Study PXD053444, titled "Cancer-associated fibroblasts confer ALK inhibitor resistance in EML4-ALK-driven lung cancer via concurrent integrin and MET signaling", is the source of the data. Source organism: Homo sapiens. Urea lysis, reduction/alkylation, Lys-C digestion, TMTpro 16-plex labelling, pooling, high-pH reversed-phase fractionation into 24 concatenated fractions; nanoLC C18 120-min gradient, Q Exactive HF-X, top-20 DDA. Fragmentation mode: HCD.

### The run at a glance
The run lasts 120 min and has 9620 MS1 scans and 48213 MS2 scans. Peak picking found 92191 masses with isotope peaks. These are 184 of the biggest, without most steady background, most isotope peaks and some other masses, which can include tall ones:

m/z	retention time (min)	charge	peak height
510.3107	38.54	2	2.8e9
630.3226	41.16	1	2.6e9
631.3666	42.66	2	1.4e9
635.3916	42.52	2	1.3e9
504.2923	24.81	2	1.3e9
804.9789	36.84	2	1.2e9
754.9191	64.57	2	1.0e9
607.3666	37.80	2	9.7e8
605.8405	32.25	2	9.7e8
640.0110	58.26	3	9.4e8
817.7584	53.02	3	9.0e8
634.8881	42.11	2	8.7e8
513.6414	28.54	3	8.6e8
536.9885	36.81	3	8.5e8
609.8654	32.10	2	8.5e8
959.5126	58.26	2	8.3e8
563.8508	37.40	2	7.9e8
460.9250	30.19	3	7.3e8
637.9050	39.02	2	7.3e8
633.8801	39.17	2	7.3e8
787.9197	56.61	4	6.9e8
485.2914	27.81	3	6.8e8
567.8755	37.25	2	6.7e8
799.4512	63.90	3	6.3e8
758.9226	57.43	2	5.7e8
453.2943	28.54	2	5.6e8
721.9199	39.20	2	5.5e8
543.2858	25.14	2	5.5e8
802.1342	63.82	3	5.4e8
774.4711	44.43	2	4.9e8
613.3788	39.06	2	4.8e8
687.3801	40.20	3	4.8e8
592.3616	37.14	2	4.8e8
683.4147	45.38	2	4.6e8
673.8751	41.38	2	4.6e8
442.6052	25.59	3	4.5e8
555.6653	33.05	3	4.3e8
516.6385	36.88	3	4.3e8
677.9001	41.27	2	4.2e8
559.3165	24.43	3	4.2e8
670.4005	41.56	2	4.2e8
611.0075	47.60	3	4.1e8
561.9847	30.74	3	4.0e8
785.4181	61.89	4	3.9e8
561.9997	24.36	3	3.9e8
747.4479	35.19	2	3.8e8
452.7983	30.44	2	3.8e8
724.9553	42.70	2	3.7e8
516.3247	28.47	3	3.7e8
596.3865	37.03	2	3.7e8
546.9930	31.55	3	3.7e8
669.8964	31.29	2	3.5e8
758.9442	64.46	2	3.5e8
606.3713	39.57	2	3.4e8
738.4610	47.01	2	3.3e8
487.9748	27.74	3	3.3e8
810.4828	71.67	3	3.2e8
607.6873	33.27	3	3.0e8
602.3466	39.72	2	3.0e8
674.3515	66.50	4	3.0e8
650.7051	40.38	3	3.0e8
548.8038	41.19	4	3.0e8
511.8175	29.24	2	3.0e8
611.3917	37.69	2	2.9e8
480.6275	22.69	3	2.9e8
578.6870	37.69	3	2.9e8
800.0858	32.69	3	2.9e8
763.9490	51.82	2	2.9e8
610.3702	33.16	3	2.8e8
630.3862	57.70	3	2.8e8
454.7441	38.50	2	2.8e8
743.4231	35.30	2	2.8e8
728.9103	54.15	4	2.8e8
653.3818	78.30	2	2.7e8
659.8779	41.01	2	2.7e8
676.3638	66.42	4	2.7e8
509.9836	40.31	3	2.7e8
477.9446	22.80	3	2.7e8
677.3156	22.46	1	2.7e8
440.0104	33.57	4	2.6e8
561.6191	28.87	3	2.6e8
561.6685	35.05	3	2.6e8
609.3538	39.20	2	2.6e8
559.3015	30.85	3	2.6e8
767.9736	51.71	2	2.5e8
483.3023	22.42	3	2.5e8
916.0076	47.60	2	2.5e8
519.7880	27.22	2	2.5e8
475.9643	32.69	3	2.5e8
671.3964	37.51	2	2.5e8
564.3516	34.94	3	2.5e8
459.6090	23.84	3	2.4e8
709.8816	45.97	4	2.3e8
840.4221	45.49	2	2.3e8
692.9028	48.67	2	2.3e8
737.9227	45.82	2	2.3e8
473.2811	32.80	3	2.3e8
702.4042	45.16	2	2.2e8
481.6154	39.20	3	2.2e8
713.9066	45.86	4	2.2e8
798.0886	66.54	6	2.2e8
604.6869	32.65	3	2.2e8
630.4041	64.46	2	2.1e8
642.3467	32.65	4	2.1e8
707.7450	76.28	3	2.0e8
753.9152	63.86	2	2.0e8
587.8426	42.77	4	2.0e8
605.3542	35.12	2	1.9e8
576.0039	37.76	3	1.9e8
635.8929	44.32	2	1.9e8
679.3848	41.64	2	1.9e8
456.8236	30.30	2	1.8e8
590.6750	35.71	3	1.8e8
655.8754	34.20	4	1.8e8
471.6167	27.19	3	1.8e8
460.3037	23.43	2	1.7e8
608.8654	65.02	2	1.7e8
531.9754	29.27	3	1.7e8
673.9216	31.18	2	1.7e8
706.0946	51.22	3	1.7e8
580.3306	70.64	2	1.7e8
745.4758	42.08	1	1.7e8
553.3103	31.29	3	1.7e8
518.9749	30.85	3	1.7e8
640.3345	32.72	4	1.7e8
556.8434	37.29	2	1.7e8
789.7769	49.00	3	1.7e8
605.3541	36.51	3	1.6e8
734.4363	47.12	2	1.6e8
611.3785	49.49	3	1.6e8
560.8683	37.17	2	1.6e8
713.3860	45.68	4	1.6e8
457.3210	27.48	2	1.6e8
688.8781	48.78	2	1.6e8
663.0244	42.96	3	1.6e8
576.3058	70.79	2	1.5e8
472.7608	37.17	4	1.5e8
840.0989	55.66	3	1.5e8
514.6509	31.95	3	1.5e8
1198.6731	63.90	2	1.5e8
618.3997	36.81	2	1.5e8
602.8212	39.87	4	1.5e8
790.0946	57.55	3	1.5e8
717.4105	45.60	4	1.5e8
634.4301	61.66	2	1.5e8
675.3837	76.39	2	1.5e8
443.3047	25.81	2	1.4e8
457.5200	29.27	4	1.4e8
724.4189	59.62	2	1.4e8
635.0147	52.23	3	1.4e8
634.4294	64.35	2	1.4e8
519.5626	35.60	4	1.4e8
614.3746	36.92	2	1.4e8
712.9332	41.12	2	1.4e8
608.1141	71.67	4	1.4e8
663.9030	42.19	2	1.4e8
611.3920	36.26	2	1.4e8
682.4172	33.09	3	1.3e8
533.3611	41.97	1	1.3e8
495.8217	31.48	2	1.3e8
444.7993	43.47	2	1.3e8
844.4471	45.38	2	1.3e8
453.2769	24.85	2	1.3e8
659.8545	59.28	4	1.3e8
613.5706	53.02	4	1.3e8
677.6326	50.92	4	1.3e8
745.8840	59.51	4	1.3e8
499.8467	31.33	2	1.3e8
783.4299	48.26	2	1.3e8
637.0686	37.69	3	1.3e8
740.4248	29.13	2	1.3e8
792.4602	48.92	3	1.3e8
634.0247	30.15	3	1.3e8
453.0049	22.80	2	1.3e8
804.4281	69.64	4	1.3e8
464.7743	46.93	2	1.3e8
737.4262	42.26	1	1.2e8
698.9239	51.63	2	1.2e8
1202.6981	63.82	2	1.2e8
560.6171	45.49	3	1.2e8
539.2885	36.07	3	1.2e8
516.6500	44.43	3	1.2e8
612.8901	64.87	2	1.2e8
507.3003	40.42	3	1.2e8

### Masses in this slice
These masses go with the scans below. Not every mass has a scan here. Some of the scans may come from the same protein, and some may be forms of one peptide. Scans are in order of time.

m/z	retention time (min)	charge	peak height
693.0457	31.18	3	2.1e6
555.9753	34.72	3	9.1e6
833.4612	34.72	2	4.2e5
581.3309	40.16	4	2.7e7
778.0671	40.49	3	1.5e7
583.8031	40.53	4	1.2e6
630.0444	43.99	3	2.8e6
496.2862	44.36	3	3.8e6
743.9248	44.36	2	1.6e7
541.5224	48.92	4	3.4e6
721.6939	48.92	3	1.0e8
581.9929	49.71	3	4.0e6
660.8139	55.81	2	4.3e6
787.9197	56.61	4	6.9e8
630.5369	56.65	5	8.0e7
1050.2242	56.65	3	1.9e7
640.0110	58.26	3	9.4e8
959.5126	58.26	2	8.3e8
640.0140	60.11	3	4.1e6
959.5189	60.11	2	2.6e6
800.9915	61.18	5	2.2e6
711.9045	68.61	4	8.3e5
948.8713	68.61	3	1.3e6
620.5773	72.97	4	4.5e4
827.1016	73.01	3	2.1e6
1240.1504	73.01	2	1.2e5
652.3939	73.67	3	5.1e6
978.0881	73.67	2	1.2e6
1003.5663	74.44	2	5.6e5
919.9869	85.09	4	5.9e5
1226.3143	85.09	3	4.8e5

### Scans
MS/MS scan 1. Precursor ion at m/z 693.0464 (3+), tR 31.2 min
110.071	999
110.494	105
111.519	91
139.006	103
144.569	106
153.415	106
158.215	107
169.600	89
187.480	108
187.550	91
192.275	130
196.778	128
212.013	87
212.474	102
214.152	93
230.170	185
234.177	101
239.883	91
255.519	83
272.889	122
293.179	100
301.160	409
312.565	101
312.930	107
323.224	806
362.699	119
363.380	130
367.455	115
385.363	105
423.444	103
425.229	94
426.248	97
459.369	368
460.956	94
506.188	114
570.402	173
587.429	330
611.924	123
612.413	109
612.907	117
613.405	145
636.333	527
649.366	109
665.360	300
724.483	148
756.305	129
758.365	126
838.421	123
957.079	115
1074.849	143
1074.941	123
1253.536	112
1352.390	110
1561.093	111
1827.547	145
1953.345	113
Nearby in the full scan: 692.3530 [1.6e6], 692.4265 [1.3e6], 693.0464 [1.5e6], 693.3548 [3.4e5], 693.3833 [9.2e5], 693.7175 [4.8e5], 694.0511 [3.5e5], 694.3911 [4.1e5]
Fragment assignments: none made
ID: no confident match

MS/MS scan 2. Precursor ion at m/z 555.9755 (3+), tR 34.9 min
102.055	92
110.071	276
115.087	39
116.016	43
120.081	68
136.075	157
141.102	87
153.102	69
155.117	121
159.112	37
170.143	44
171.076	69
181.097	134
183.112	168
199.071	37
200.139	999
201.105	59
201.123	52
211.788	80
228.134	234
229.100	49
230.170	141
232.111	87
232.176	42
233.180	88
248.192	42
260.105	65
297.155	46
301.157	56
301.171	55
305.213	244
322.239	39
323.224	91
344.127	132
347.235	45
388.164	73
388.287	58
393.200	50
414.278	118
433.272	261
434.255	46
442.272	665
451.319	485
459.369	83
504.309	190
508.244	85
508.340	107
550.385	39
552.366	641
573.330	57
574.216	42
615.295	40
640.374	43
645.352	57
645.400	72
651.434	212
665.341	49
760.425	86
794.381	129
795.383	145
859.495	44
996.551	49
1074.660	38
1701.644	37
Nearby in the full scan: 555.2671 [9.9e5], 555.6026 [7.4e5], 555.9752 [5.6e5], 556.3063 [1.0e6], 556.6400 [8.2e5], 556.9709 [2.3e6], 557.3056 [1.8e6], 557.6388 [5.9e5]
Fragment assignments:
451.319	y(1) +K[TMTpro]
552.366	y(2) +T
651.434	y(3) +V
996.551	y(6) +DTE
442.272	b(1) +[TMTpro]-H
393.200	b(4)++ +PMD
508.244	b(6)++ +TE
414.278	a(1)
344.127	int PMD
574.216	int PMDTE
102.055	immonium E
110.071	immonium H
305.213	tag ion
ID: [TMTpro]-HPMDTEVTK[TMTpro] - near certain, 99%
Protein: AP-2 complex subunit alpha-2 (AP2A2, O94973)

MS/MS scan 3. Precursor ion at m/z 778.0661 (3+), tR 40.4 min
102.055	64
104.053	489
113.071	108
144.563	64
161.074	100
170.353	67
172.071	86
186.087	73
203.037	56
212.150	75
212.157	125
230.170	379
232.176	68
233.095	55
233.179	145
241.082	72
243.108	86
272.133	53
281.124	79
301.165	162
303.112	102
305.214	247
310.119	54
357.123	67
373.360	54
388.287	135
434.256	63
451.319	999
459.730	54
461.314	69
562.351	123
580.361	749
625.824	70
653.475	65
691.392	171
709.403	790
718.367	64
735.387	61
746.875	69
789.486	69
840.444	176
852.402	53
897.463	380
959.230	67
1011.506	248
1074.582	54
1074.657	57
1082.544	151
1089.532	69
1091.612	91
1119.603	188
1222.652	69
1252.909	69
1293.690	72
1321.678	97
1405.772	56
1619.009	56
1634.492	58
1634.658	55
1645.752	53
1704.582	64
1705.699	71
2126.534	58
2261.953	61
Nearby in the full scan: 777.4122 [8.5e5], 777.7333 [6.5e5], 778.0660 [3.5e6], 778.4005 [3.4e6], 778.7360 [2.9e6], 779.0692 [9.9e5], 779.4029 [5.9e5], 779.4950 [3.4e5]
Fragment assignments:
451.319	y(1) +K[TMTpro]
580.361	y(2) +E
709.403	y(3) +E
840.444	y(4) +M
897.463	y(5) +G
1011.506	y(6) +N
1082.544	y(7) +A
461.314	b(1) +[TMTpro]-R
1119.603	b(8)
625.824	b(9)++ +M
1321.678	b(10) +A
718.367	b(11)++ +N
746.875	b(12)++ +G
562.351	y(2)-H2O
691.392	y(3)-H2O
1091.612	a(8)
1293.690	a(10)
172.071	int NG
186.087	int AN
243.108	int ANG
303.112	int NGM
102.055	immonium E
104.053	immonium M
305.214	tag ion
ID: [TMTpro]-RLNEGSSAMANGMEEK[TMTpro] - near certain, 99%
Protein: Septin-9 (SEPTIN9, Q9UHD8)

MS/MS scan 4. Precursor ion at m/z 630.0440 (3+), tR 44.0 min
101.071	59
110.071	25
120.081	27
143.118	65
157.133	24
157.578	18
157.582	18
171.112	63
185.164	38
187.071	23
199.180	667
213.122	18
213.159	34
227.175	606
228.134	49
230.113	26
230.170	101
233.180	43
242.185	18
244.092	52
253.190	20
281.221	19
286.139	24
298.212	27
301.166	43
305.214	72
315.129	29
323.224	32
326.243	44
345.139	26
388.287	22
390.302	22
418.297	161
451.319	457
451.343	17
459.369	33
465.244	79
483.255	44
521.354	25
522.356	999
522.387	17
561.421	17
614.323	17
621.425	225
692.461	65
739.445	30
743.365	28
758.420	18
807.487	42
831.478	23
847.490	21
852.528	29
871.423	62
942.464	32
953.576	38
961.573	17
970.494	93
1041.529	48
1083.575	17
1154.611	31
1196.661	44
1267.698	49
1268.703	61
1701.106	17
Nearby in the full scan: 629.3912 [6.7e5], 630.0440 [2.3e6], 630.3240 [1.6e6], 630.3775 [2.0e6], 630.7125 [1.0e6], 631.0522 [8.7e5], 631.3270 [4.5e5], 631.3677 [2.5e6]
Fragment assignments:
451.319	y(1) +K[TMTpro]
522.356	y(2) +A
621.425	y(3) +V
692.461	y(4) +A
807.487	y(5) +D
831.478	y(12)++
227.175	b(2) +IL
326.243	b(3) +V
739.445	b(6) +QER
852.528	b(7) +L
953.576	b(8) +T
1196.661	b(10) +QD
1267.698	b(11) +A
199.180	a(2)
143.118	int AV-CO
171.112	int AV
185.164	int LV-CO
187.071	int DA
213.159	int LV
228.134	int VQ
230.113	int TQ
244.092	int QD
286.139	int DAV
315.129	int QDA
345.139	int TQD
101.071	immonium Q
305.214	tag ion
1268.703	b(11) isotope
ID: ILVQERLTQDAVAK[TMTpro] - near certain, 99%
Protein: RNA transcription, translation and transport factor protein (RTRAF, Q9Y224)

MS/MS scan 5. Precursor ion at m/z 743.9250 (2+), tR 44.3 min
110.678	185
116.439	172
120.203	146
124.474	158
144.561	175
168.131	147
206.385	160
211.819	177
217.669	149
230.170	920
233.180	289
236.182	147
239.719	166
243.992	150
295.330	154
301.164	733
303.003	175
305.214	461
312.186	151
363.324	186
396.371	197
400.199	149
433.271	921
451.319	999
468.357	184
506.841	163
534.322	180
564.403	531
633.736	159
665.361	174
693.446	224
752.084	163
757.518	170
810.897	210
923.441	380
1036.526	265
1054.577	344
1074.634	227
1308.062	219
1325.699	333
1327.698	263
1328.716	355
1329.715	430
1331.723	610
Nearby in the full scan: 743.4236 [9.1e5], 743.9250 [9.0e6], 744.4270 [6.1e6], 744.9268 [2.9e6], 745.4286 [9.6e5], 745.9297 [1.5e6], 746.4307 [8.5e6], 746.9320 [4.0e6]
Fragment assignments:
451.319	y(1) +K[TMTpro]
564.403	y(2) +L
693.446	y(3) +E
1054.577	y(6) +TME
433.271	b(1) +[TMTpro]-Q
534.322	b(2) +T
665.361	b(3) +M
923.441	b(5) +EE
1036.526	b(6) +L
305.214	tag ion
ID: [TMTpro]-QTMEELK[TMTpro] - near certain, 99%
Protein: Hepatocyte growth factor-regulated tyrosine kinase substrate (HGS, O14964)

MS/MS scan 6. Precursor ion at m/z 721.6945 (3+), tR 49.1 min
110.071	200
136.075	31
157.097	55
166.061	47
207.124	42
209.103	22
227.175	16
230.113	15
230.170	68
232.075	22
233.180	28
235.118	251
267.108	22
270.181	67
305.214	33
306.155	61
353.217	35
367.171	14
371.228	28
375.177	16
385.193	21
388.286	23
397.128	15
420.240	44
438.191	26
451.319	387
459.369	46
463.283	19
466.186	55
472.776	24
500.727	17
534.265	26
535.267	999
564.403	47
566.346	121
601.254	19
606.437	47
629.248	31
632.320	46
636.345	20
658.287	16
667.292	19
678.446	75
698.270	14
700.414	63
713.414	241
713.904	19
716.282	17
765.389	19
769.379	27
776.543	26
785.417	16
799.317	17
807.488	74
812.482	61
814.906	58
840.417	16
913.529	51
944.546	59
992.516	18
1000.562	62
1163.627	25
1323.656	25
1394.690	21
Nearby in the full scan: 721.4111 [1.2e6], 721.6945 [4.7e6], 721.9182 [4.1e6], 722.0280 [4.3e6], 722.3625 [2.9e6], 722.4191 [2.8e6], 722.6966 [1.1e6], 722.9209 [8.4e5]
Fragment assignments:
451.319	y(1) +K[TMTpro]
566.346	y(2) +D
713.414	y(3) +F
812.482	y(4) +V
913.529	y(5) +T
1000.562	y(6) +S
1163.627	y(7) +Y
1323.656	y(8) +C[Carbamidomethyl]
1394.690	y(9) +A
814.906	y(11)++ +PH
420.240	b(1) +[TMTpro]-D
535.267	b(2) +D
632.320	b(3) +P
769.379	b(4) +H
385.193	b(4)++
840.417	b(5) +A
500.727	b(6)++ +C[Carbamidomethyl]
667.292	b(9)-H2O++
207.124	int PH-CO
209.103	int HA
232.075	int AC[Carbamidomethyl]
235.118	int PH
306.155	int PHA
466.186	int PHAC[Carbamidomethyl]
629.248	int PHAC[Carbamidomethyl]Y
716.282	int PHAC[Carbamidomethyl]YS
110.071	immonium H
136.075	immonium Y
305.214	tag ion
ID: [TMTpro]-DDPHAC[Carbamidomethyl]YSTVFDK[TMTpro] - near certain, 99%
Protein: Albumin (ALB, P02769, Bos taurus), a common contaminant

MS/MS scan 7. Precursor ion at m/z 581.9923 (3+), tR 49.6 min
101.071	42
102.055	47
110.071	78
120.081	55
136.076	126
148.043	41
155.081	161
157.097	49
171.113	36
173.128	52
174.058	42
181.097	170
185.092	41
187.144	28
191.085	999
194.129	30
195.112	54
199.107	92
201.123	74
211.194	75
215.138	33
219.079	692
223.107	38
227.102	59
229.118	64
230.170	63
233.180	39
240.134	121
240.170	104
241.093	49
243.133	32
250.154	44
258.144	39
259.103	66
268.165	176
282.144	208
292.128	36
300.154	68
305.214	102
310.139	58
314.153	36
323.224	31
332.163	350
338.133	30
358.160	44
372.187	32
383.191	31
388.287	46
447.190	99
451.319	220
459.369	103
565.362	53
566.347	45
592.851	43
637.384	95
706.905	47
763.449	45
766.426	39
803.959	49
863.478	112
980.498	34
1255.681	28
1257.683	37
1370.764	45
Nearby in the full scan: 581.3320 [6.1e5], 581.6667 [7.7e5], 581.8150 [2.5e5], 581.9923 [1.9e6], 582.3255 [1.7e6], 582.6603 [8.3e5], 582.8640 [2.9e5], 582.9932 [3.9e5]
Fragment assignments:
451.319	y(1) +K[TMTpro]
592.851	y(7)++
706.905	y(9)++ +DI
763.449	y(10)++ +L
219.079	b(2) +M[Oxidation]A
332.163	b(3) +L
447.190	b(4) +D
155.081	b(2)-CH4SO
268.165	b(3)-CH4SO
314.153	b(3)-H2O
383.191	b(4)-CH4SO
191.085	a(2)
201.123	int LD-CO
215.138	int IE-CO
229.118	int LD
243.133	int IE
300.154	int ALD
358.160	int DIE
102.055	immonium E
136.076	immonium Y
305.214	tag ion
ID: M[Oxidation]ALDIEIATYRK[TMTpro] - toss-up, 55%
Protein: Vimentin (VIM, P08670) (or a close relative), if the peptide is right

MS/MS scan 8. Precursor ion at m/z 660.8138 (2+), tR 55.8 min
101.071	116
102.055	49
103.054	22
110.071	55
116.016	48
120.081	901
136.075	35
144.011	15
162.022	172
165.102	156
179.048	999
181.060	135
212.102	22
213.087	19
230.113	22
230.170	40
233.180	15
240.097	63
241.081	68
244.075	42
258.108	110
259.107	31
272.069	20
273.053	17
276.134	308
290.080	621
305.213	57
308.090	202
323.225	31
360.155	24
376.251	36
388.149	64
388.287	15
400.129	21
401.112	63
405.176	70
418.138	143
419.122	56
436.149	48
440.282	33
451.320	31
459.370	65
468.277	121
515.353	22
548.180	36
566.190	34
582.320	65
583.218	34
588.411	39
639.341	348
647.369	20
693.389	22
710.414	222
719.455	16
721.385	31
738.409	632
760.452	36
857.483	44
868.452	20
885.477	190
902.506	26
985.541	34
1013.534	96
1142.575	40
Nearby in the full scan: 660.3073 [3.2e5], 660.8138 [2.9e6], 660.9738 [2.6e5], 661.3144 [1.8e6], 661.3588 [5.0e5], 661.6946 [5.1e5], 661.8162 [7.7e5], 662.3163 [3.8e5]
Fragment assignments:
179.048	y(1) +C[Carbamidomethyl]
308.090	y(2) +E
436.149	y(3) +Q
583.218	y(4) +F
468.277	b(1) +[TMTpro]-Y
582.320	b(2) +N
639.341	b(3) +G
738.409	b(4) +V
885.477	b(5) +F
1013.534	b(6) +Q
1142.575	b(7) +E
290.080	y(2)-H2O
418.138	y(3)-H2O
419.122	y(3)-NH3
566.190	y(4)-NH3
721.385	b(4)-NH3
868.452	b(5)-NH3
440.282	a(1)
710.414	a(4)
857.483	a(5)
985.541	a(6)
230.113	int QE-CO
240.097	int QE-H2O
258.108	int QE
276.134	int FQ
405.176	int FQE
101.071	immonium Q
102.055	immonium E
120.081	immonium F
136.075	immonium Y
305.213	tag ion
ID: [TMTpro]-YNGVFQEC[Carbamidomethyl] - near certain, 99%
Protein: Albumin (ALB, P02769, Bos taurus), a common contaminant

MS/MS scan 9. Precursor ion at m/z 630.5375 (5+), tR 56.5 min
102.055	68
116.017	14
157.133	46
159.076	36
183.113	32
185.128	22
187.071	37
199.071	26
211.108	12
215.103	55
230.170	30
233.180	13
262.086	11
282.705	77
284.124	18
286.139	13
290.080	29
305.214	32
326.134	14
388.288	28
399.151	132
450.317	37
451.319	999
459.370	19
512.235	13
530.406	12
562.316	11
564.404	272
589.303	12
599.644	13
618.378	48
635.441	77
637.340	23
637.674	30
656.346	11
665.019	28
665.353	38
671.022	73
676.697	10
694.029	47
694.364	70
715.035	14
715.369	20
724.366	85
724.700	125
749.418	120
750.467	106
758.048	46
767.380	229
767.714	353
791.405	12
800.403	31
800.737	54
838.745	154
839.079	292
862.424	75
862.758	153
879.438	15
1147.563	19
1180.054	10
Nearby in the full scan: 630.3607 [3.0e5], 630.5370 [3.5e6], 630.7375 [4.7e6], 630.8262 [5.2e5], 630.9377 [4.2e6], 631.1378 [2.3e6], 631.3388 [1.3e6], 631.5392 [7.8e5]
Fragment assignments:
451.319	y(1) +K[TMTpro]
564.404	y(2) +L
282.705	y(2)++
635.441	y(3) +A
750.467	y(4) +D
562.316	b(2) +[TMTpro]-QE
879.438	b(5) +STE
599.644	b(12)+++
637.340	b(13)+++ +L
671.022	b(14)+++ +T
724.366	b(15)+++ +C[Carbamidomethyl]
767.380	b(16)+++ +E
800.403	b(17)+++ +V
838.745	b(18)+++ +D
862.424	b(19)+++ +A
157.133	int AL-CO
159.076	int DA-CO
185.128	int AL
187.071	int DA
215.103	int VD
262.086	int TC[Carbamidomethyl]
286.139	int VDA
290.080	int C[Carbamidomethyl]E
102.055	immonium E
305.214	tag ion
637.674	b(13)+++ isotope
724.700	b(15)+++ isotope
767.714	b(16)+++ isotope
800.737	b(17)+++ isotope
839.079	b(18)+++ isotope
862.758	b(19)+++ isotope
ID: [TMTpro]-QESTEYRRQVQSLTC[Carbamidomethyl]EVDALK[TMTpro] - near certain, 99%
Protein: Vimentin (VIM, P08670)

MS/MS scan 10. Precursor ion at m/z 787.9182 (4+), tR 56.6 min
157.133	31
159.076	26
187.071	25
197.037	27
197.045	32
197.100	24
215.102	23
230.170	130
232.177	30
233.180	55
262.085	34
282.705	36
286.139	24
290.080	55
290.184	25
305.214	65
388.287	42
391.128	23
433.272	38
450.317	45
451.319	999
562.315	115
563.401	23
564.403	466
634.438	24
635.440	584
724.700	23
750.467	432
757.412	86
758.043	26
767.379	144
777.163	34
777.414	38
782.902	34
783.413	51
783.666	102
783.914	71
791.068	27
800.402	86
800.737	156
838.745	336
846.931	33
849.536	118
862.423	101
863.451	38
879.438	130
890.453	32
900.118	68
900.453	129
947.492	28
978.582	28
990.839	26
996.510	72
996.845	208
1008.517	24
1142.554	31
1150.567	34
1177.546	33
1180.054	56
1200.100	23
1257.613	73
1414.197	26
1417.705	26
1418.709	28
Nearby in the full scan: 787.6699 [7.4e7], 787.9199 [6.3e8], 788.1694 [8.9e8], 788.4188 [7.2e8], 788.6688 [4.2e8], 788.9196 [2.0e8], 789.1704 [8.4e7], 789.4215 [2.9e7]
Same neutral mass as scan 9, at another charge and at about the same time. Recurring here: scan 9's b(17)+++, b(18)+++, b(19)+++, y(1), y(2), y(2)++, y(3) and y(4).
Fragment assignments:
451.319	y(1) +K[TMTpro]
564.403	y(2) +L
282.705	y(2)++
635.440	y(3) +A
750.467	y(4) +D
849.536	y(5) +V
978.582	y(6) +E
757.412	y(16)+++
433.272	b(1) +[TMTpro]-Q
562.315	b(2) +E
879.438	b(5) +STE
1150.567	b(16)++
767.379	b(16)+++
1200.100	b(17)++ +V
800.402	b(17)+++
1257.613	b(18)++ +D
838.745	b(18)+++
862.423	b(19)+++ +A
900.118	b(20)+++ +L
782.902	b(10)-NH3++
846.931	b(11)-NH3++
890.453	b(12)-NH3++
783.413	p-H2O++++
783.666	p-NH3++++
159.076	int DA-CO
187.071	int DA
215.102	int VD
262.085	int TC[Carbamidomethyl]
286.139	int VDA
290.080	int C[Carbamidomethyl]E
391.128	int TC[Carbamidomethyl]E
305.214	tag ion
783.914	p-NH3++++ isotope
800.737	b(17)+++ isotope
900.453	b(20)+++ isotope
ID: [TMTpro]-QESTEYRRQVQSLTC[Carbamidomethyl]EVDALK[TMTpro] - very likely, 90%
Protein: Vimentin (VIM, P08670)

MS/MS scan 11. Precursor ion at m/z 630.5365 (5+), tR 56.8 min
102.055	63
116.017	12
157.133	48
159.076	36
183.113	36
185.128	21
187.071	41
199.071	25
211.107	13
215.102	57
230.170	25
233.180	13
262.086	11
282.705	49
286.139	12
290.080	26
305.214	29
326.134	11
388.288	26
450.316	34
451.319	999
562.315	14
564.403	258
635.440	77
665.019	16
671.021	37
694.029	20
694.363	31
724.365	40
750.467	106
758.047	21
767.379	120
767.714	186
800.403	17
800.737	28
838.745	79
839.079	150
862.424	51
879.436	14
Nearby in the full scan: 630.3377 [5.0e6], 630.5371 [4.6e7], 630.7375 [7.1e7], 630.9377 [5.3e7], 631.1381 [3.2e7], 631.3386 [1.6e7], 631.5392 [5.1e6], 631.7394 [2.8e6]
The same neutral mass as scan 10, at another charge and at about the same time. Recurring here: scan 10's b(17)+++, b(18)+++, b(19)+++, y(1), y(2), y(2)++, y(3) and y(4).
Fragment assignments:
451.319	y(1) +K[TMTpro]
564.403	y(2) +L
282.705	y(2)++
635.440	y(3) +A
750.467	y(4) +D
562.315	b(2) +[TMTpro]-QE
879.436	b(5) +STE
671.021	b(14)+++
724.365	b(15)+++ +C[Carbamidomethyl]
767.379	b(16)+++ +E
800.403	b(17)+++ +V
838.745	b(18)+++ +D
862.424	b(19)+++ +A
157.133	int AL-CO
159.076	int DA-CO
185.128	int AL
187.071	int DA
215.102	int VD
262.086	int TC[Carbamidomethyl]
286.139	int VDA
290.080	int C[Carbamidomethyl]E
102.055	immonium E
305.214	tag ion
767.714	b(16)+++ isotope
800.737	b(17)+++ isotope
839.079	b(18)+++ isotope
ID: [TMTpro]-QESTEYRRQVQSLTC[Carbamidomethyl]EVDALK[TMTpro] - very likely, 90%
Protein: Vimentin (VIM, P08670)

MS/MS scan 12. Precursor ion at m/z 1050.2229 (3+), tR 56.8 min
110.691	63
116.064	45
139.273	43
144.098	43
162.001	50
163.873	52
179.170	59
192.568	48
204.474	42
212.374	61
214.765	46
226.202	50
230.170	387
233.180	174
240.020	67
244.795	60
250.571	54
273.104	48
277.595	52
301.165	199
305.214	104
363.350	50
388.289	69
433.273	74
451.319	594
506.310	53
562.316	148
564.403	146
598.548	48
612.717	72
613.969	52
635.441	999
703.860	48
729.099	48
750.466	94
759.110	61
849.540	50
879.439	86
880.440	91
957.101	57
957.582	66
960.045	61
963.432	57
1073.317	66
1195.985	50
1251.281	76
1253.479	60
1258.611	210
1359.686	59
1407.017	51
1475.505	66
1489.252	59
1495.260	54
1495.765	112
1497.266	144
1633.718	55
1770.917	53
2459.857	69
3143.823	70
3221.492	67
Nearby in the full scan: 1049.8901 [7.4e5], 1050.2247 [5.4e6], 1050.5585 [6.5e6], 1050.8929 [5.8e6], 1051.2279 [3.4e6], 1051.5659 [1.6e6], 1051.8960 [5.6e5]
Same neutral mass as scan 11, at another charge and at about the same time. The peaks in common include scan 11's b(2), b(5), y(1), y(2), y(3) and y(4).
Fragment assignments:
451.319	y(1) +K[TMTpro]
564.403	y(2) +L
635.441	y(3) +A
750.466	y(4) +D
849.540	y(5) +V
433.273	b(1) +[TMTpro]-Q
562.316	b(2) +E
879.439	b(5) +STE
305.214	tag ion
880.440	b(5) isotope
ID: [TMTpro]-QESTEYRRQVQSLTC[Carbamidomethyl]EVDALK[TMTpro] - very likely, 90%
Protein: Vimentin (VIM, P08670)

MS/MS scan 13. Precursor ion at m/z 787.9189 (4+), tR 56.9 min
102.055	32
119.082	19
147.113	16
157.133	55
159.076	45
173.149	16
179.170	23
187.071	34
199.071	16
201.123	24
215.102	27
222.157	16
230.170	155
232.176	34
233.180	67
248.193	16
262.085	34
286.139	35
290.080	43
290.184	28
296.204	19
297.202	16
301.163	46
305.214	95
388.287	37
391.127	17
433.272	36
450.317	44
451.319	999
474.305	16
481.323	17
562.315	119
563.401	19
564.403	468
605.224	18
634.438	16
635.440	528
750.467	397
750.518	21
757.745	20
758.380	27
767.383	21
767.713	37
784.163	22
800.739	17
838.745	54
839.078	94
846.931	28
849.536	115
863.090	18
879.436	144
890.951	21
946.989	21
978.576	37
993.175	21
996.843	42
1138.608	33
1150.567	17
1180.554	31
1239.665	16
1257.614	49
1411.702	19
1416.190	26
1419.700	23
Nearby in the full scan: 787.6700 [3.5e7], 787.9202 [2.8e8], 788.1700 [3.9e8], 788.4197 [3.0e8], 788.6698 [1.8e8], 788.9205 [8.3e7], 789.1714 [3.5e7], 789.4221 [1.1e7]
The same neutral mass as scan 12, in a different charge state and at about the same time. The peaks in common include scan 12's b(1), b(2), b(5), y(1), y(2), y(3), y(4) and y(5).
Fragment assignments:
451.319	y(1) +K[TMTpro]
564.403	y(2) +L
635.440	y(3) +A
750.467	y(4) +D
849.536	y(5) +V
978.576	y(6) +E
1138.608	y(7) +C[Carbamidomethyl]
1239.665	y(8) +T
433.272	b(1) +[TMTpro]-Q
562.315	b(2) +E
879.436	b(5) +STE
1150.567	b(16)++
767.383	b(16)+++
1257.614	b(18)++ +VD
838.745	b(18)+++
846.931	b(11)-NH3++
946.989	b(13)-NH3++
159.076	int DA-CO
187.071	int DA
201.123	int SL
215.102	int VD
262.085	int TC[Carbamidomethyl]
286.139	int VDA
290.080	int C[Carbamidomethyl]E
391.127	int TC[Carbamidomethyl]E
102.055	immonium E
305.214	tag ion
767.713	b(16)+++ isotope
839.078	b(18)+++ isotope
ID: [TMTpro]-QESTEYRRQVQSLTC[Carbamidomethyl]EVDALK[TMTpro] - near certain, 99%
Protein: Vimentin (VIM, P08670)

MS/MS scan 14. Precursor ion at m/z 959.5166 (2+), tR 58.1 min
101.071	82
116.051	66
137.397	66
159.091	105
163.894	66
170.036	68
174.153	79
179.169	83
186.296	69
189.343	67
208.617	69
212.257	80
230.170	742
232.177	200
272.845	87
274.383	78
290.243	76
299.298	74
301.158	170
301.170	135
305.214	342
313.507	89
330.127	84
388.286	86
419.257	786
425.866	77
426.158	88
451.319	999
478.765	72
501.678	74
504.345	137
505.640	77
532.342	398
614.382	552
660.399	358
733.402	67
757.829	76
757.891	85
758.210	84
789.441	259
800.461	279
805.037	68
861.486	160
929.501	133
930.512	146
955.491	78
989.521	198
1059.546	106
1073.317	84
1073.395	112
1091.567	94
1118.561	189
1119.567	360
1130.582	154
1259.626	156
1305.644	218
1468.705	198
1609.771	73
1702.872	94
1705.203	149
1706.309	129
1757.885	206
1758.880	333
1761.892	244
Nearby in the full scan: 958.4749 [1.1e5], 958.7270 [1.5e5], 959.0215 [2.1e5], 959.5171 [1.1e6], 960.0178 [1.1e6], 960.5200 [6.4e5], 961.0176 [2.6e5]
Fragment assignments:
451.319	y(1) +K[TMTpro]
614.382	y(2) +Y
800.461	y(3) +W
929.501	y(4) +E
419.257	b(1) +[TMTpro]-N
532.342	b(2) +L
660.399	b(3) +Q
789.441	b(4) +E
989.521	b(6) +AE
1118.561	b(7) +E
504.345	a(2)
330.127	int EAE
101.071	immonium Q
159.091	immonium W
305.214	tag ion
930.512	y(4) isotope
ID: [TMTpro]-NLQEAEEWYK[TMTpro] - near certain, 99%
Protein: Vimentin (VIM, P08670) (or a close relative)

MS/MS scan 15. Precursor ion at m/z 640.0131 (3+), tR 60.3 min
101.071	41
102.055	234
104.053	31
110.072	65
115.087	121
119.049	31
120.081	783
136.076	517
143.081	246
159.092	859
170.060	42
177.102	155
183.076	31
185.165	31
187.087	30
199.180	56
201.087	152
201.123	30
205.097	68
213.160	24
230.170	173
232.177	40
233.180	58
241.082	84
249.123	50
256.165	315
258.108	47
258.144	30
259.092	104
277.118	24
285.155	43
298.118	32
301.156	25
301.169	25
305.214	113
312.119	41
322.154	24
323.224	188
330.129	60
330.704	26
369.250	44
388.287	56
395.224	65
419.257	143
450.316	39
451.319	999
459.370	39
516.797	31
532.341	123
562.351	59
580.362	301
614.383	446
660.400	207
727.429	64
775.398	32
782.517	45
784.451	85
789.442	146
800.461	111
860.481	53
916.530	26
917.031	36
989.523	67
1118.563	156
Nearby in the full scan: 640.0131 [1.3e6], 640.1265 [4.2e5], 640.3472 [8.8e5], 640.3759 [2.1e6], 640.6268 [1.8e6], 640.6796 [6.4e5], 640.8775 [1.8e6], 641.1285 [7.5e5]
Same neutral mass as scan 14, at another charge, but 2 min later. Shared peaks include scan 14's b(2), b(3), b(4), b(6), b(7), y(1), y(2) and y(3).
Fragment assignments:
451.319	y(1) +K[TMTpro]
614.383	y(2) +Y
800.461	y(3) +W
419.257	b(1) +[TMTpro]-N
532.341	b(2) +L
660.400	b(3) +Q
789.442	b(4) +E
860.481	b(5) +A
989.523	b(6) +E
1118.563	b(7) +E
183.076	int EA-H2O
201.087	int EA
241.082	int EE-H2O
258.108	int QE
259.092	int EE
312.119	int EAE-H2O
330.129	int EAE
101.071	immonium Q
102.055	immonium E
136.076	immonium Y
159.092	immonium W
305.214	tag ion
ID: [TMTpro]-NLQEAEEWYK[TMTpro] - near certain, 99%
Protein: Vimentin (VIM, P08670) (or a close relative)

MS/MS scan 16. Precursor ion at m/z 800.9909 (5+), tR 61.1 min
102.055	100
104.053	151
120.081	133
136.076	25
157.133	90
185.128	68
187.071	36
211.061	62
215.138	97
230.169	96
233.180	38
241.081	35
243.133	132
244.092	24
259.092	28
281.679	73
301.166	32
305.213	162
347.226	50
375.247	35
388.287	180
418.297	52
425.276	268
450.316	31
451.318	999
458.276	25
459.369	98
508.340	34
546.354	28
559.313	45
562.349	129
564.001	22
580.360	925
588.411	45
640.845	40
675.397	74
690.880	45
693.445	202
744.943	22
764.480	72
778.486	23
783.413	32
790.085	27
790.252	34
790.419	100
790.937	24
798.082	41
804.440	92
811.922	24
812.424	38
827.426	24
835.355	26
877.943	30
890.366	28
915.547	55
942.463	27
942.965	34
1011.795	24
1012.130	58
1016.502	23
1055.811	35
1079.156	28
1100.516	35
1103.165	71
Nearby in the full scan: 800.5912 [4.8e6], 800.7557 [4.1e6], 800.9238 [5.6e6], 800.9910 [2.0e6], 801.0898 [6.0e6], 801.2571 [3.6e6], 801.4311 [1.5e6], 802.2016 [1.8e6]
Fragment assignments:
451.318	y(1) +K[TMTpro]
580.360	y(2) +E
693.445	y(3) +L
347.226	y(3)++
764.480	y(4) +A
827.426	y(12)++
778.486	b(4)
915.547	b(5) +H
458.276	b(5)++
559.313	b(6)++ +W[Oxidation]
640.845	b(7)++ +Y
783.413	b(10)++ +VGE
811.922	b(11)++ +G
562.349	y(2)-H2O
281.679	y(2)-H2O++
157.133	int AL-CO
185.128	int AL
187.071	int GE
215.138	int LE-CO
241.081	int EE-H2O
243.133	int LE
244.092	int GEG
259.092	int EE
102.055	immonium E
104.053	immonium M
120.081	immonium F
136.076	immonium Y
305.213	tag ion
812.424	b(11)++ isotope
ID: [TMTpro]-RAFVHW[Oxidation]YVGEGMEEGEFSEAREDMAALEK[TMTpro] picked at isotope +3 - very likely, 85%
Protein: Tubulin alpha-1A chain (TUBA1A, Q71U36) (or a close relative)

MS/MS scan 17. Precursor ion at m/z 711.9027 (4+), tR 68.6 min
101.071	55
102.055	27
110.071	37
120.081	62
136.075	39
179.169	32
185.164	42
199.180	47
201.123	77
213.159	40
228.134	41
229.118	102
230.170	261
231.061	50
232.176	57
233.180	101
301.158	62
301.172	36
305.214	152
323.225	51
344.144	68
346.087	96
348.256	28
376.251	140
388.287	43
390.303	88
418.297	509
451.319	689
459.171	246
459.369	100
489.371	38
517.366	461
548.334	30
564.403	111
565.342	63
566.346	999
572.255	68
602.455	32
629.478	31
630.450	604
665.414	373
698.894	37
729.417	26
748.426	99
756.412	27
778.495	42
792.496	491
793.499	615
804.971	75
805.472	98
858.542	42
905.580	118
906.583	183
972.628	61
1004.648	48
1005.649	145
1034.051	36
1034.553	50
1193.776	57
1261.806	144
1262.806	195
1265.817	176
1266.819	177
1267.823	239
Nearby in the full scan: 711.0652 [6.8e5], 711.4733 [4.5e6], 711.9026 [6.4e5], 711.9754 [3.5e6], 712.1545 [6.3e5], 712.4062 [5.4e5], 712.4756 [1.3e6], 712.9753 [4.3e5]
Fragment assignments:
451.319	y(1) +K[TMTpro]
566.346	y(2) +D
665.414	y(3) +V
778.495	y(4) +L
376.251	b(1) +[TMTpro]-A
729.417	b(5)
548.334	b(8)++ +LPR
698.894	b(11)++ +SVD
748.426	b(12)++ +V
804.971	b(13)++ +I
1034.051	b(17)++
348.256	a(1)
344.144	int LDD
346.087	int DDD
459.171	int LDDD
101.071	immonium Q
305.214	tag ion
805.472	b(13)++ isotope
1034.553	b(17)++ isotope
ID: [TMTpro]-APAGQLPRSVDVILDDDLVDK[TMTpro] - near certain, 99%
Protein: DNA replication licensing factor MCM3 (MCM3, P25205)

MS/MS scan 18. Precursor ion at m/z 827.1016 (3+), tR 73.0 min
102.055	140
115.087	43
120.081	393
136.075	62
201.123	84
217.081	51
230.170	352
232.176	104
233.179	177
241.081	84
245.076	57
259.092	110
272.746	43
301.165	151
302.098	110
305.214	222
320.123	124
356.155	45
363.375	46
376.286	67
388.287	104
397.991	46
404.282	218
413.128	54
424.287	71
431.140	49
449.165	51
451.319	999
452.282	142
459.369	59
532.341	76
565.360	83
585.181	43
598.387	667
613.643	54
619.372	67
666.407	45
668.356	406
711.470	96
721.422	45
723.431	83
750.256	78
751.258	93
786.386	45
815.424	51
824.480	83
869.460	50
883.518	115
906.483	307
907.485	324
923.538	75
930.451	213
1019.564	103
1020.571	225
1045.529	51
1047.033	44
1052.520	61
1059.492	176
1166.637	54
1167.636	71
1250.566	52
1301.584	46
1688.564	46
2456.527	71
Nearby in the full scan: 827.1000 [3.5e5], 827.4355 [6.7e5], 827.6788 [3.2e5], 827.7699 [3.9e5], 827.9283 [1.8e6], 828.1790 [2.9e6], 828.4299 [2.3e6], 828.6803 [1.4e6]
Fragment assignments:
451.319	y(1) +K[TMTpro]
598.387	y(2) +F
711.470	y(3) +L
883.518	y(5) +GD
404.282	b(1) +[TMTpro]-V
532.341	b(2) +Q
619.372	b(3) +S
906.483	b(6) +TAD
1019.564	b(7) +I
1166.637	b(8) +F
376.286	a(1)
302.098	int GDE
320.123	int FGD
431.140	int GDEE
449.165	int FGDE
102.055	immonium E
120.081	immonium F
305.214	tag ion
907.485	b(6) isotope
1167.636	b(8) isotope
ID: [TMTpro]-VQSTADIFGDEEGDLFK[TMTpro] - near certain, 99%
Protein: WASH complex subunit 2A (WASHC2A, Q641Q2) (or a close relative)

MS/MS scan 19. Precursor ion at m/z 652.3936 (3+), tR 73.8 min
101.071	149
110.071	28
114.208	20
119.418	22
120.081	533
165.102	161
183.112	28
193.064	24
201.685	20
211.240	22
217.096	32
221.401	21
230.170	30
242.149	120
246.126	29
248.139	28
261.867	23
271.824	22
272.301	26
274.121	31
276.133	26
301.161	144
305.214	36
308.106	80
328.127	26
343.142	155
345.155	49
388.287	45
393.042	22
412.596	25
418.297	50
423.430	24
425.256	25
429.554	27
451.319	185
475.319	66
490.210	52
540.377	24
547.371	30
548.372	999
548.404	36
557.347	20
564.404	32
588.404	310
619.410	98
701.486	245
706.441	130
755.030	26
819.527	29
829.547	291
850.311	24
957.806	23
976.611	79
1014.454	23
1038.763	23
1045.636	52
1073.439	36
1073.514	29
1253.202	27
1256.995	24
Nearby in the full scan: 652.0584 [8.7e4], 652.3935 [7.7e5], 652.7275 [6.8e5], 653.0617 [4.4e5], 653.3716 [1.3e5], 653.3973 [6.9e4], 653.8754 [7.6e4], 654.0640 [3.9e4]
Fragment assignments:
451.319	y(1) +K[TMTpro]
548.372	y(2) +P
619.410	y(3) +A
706.441	y(4) +S
819.527	y(5) +L
418.297	b(1) +[TMTpro]-I
475.319	b(2) +G
588.404	b(3) +L
701.486	b(4) +I
829.547	b(5) +Q
976.611	b(6) +F
242.149	int IQ
246.126	int C[Carbamidomethyl]L-CO
248.139	int QF-CO
274.121	int C[Carbamidomethyl]L
276.133	int QF
308.106	int FC[Carbamidomethyl]
101.071	immonium Q
120.081	immonium F
305.214	tag ion
ID: [TMTpro]-IGLIQFC[Carbamidomethyl]LSAPK[TMTpro] - near certain, 99%
Protein: T-complex protein 1 subunit delta (CCT4, P50991)

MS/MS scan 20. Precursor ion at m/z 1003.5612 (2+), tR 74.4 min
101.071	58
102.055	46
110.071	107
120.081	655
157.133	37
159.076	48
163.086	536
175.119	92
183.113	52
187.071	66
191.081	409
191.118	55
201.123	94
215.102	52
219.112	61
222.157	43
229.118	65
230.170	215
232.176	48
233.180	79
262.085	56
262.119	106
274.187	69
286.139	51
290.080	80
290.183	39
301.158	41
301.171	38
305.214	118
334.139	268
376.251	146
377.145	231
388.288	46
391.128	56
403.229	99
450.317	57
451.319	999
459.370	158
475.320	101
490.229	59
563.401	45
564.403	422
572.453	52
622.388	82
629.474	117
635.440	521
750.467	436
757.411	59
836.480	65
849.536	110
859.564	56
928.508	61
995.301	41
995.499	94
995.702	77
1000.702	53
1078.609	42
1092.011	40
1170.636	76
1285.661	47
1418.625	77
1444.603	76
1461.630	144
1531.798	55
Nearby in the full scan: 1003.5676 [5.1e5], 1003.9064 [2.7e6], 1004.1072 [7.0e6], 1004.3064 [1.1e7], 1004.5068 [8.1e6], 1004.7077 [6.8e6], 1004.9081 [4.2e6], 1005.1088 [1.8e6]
Fragment assignments:
175.119	y(1) +R
274.187	y(2) +V
403.229	y(3) +E
928.508	y(8)
1170.636	y(10) +LE
1285.661	y(11) +D
1531.798	y(13) +FV
376.251	b(1) +[TMTpro]-A
475.320	b(2) +V
622.388	b(3) +F
836.480	b(5) +VD
1078.609	b(7) +LE
102.055	immonium E
120.081	immonium F
305.214	tag ion
ID: [TMTpro]-AVFVDLEPTVIDEVR - near certain, 99%
Protein: Tubulin alpha-1A chain (TUBA1A, Q71U36) (or a close relative)

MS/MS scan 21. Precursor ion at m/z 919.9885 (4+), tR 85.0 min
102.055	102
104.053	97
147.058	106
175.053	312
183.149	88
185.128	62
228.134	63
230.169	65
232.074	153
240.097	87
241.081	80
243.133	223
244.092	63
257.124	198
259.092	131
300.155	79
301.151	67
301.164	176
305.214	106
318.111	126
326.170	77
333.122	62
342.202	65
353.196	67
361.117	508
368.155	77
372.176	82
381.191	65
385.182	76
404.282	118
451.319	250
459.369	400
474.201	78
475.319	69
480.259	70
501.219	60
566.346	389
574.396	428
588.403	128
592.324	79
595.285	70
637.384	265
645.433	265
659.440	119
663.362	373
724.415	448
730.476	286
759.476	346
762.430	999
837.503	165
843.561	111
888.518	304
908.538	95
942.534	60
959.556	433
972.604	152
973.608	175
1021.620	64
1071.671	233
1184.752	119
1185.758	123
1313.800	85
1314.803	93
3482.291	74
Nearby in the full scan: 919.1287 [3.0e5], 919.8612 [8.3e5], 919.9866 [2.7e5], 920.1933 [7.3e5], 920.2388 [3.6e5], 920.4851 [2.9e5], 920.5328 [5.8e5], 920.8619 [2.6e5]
Fragment assignments:
451.319	y(1) +K[TMTpro]
566.346	y(2) +D
637.384	y(3) +A
724.415	y(4) +S
837.503	y(5) +L
908.538	y(6) +A
1021.620	y(7) +L
592.324	b(3) +[TMTpro]-SEA
663.362	b(4) +A
762.430	b(5) +V
381.191	int PPW
385.182	int QQQ
480.259	int VPPW
595.285	int PPWVD
102.055	immonium E
305.214	tag ion
ID: [TMTpro]-SEAAVPPWVDTNDEETIQQQILALSADK[TMTpro] - very likely, 90%
Protein: Synapse-associated protein 1 (SYAP1, Q96A49)

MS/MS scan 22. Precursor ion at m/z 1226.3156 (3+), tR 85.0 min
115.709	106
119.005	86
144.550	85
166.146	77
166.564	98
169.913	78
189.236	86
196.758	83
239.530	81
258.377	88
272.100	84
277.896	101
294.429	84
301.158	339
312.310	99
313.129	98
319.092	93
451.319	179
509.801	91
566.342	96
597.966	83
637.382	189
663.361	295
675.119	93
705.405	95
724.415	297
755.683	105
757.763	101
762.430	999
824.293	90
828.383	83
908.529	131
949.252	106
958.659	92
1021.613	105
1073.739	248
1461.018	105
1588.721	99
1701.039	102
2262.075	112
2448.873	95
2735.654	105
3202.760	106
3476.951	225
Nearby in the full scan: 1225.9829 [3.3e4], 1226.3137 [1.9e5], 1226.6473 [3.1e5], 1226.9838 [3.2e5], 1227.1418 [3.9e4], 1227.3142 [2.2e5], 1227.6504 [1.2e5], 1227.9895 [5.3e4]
Same neutral mass as scan 21, in a different charge state and at about the same time. The peaks in common include that scan's b(4), b(5), y(1), y(2), y(3), y(4), y(6) and y(7).
Fragment assignments:
451.319	y(1) +K[TMTpro]
566.342	y(2) +D
637.382	y(3) +A
724.415	y(4) +S
908.529	y(6) +AL
1021.613	y(7) +L
663.361	b(4)
762.430	b(5) +V
ID: [TMTpro]-SEAAVPPWVDTNDEETIQQQILALSADK[TMTpro] - very likely, 90%
Protein: Synapse-associated protein 1 (SYAP1, Q96A49)

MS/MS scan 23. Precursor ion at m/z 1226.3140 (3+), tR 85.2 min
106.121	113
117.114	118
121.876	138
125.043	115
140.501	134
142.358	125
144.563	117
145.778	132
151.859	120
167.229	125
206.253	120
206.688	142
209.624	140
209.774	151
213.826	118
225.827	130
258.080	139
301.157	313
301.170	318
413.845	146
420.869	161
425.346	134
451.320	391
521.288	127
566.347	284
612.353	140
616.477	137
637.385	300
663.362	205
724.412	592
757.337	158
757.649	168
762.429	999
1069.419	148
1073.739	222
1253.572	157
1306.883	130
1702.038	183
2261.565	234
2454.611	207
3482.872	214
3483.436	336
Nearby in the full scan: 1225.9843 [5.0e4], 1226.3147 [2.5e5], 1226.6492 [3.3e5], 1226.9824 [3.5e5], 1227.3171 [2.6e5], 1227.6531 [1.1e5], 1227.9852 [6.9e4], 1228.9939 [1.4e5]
Same neutral mass as scan 21, in a different charge state and at about the same time. Recurring here: scan 21's b(4), b(5), y(1), y(2), y(3) and y(4).
Fragment assignments:
451.320	y(1) +K[TMTpro]
566.347	y(2) +D
637.385	y(3) +A
724.412	y(4) +S
521.288	b(2) +[TMTpro]-SE
663.362	b(4) +AA
762.429	b(5) +V
ID: [TMTpro]-SEAAVPPWVDTNDEETIQQQILALSADK[TMTpro] - very likely, 90%
Protein: Synapse-associated protein 1 (SYAP1, Q96A49)

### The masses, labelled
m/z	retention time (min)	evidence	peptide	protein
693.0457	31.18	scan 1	not assigned	-
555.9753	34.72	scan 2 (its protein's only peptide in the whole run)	[TMTpro]-HPMDTEVTK[TMTpro]	AP2A2 (rests on one peptide)
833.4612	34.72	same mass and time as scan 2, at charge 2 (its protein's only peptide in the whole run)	[TMTpro]-HPMDTEVTK[TMTpro]	AP2A2 (rests on one peptide)
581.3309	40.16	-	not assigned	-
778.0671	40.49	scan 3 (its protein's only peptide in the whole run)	[TMTpro]-RLNEGSSAMANGMEEK[TMTpro]	SEPTIN9 (rests on one peptide)
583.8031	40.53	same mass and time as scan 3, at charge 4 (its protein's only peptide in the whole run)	[TMTpro]-RLNEGSSAMANGMEEK[TMTpro]	SEPTIN9 (rests on one peptide)
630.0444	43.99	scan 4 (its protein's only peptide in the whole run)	ILVQERLTQDAVAK[TMTpro]	RTRAF (rests on one peptide)
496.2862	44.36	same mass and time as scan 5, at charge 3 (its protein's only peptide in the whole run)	[TMTpro]-QTMEELK[TMTpro]	HGS (rests on one peptide)
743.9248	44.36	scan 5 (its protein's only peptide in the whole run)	[TMTpro]-QTMEELK[TMTpro]	HGS (rests on one peptide)
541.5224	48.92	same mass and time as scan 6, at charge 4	[TMTpro]-DDPHAC[Carbamidomethyl]YSTVFDK[TMTpro]	ALB of Bos taurus, a contaminant
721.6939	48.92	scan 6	[TMTpro]-DDPHAC[Carbamidomethyl]YSTVFDK[TMTpro]	ALB of Bos taurus, a contaminant
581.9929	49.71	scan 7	M[Oxidation]ALDIEIATYRK[TMTpro] (uncertain)	VIM (or a close relative), if the peptide is right
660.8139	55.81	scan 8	[TMTpro]-YNGVFQEC[Carbamidomethyl]	ALB of Bos taurus, a contaminant
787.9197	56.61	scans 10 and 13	[TMTpro]-QESTEYRRQVQSLTC[Carbamidomethyl]EVDALK[TMTpro]	VIM
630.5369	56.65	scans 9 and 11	[TMTpro]-QESTEYRRQVQSLTC[Carbamidomethyl]EVDALK[TMTpro]	VIM
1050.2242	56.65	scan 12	[TMTpro]-QESTEYRRQVQSLTC[Carbamidomethyl]EVDALK[TMTpro]	VIM
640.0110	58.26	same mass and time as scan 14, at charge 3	[TMTpro]-NLQEAEEWYK[TMTpro]	VIM (or a close relative)
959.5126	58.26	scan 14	[TMTpro]-NLQEAEEWYK[TMTpro]	VIM (or a close relative)
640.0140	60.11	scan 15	[TMTpro]-NLQEAEEWYK[TMTpro]	VIM (or a close relative)
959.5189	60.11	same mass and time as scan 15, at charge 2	[TMTpro]-NLQEAEEWYK[TMTpro]	VIM (or a close relative)
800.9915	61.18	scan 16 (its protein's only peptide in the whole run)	[TMTpro]-RAFVHW[Oxidation]YVGEGMEEGEFSEAREDMAALEK[TMTpro] picked at isotope +3	TUBA1A (or a close relative) (rests on one peptide)
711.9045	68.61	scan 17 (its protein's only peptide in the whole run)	[TMTpro]-APAGQLPRSVDVILDDDLVDK[TMTpro]	MCM3 (rests on one peptide)
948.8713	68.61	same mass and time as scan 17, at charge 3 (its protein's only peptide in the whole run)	[TMTpro]-APAGQLPRSVDVILDDDLVDK[TMTpro]	MCM3 (rests on one peptide)
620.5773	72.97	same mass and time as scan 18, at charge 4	[TMTpro]-VQSTADIFGDEEGDLFK[TMTpro]	WASHC2A (or a close relative)
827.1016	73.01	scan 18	[TMTpro]-VQSTADIFGDEEGDLFK[TMTpro]	WASHC2A (or a close relative)
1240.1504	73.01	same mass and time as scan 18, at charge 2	[TMTpro]-VQSTADIFGDEEGDLFK[TMTpro]	WASHC2A (or a close relative)
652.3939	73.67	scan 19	[TMTpro]-IGLIQFC[Carbamidomethyl]LSAPK[TMTpro]	CCT4
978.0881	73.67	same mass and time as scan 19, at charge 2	[TMTpro]-IGLIQFC[Carbamidomethyl]LSAPK[TMTpro]	CCT4
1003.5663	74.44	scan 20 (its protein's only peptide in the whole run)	[TMTpro]-AVFVDLEPTVIDEVR	TUBA1A (or a close relative) (rests on one peptide)
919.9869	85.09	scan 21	[TMTpro]-SEAAVPPWVDTNDEETIQQQILALSADK[TMTpro]	SYAP1
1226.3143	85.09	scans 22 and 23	[TMTpro]-SEAAVPPWVDTNDEETIQQQILALSADK[TMTpro]	SYAP1

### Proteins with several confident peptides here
- Scans 6 and 8: 2 peptides of Albumin (ALB, P02769, Bos taurus), a common contaminant. These scans cover residues 184-191 and 387-399 of its 607 residues.
- Scans 9, 10, 11, 12, 13, 14 and 15: 2 peptides of Vimentin (VIM, P08670). These scans cover residues 283-292 and 314-334 of its 466 residues. 1 of the peptides could also come from a close relative. Scan 7 may belong here too.
- Scans 16 and 20: 2 peptides of Tubulin alpha-1A chain (TUBA1A, Q71U36). These scans cover residues 65-79 and 402-430 of its 451 residues. Each could also come from a close relative.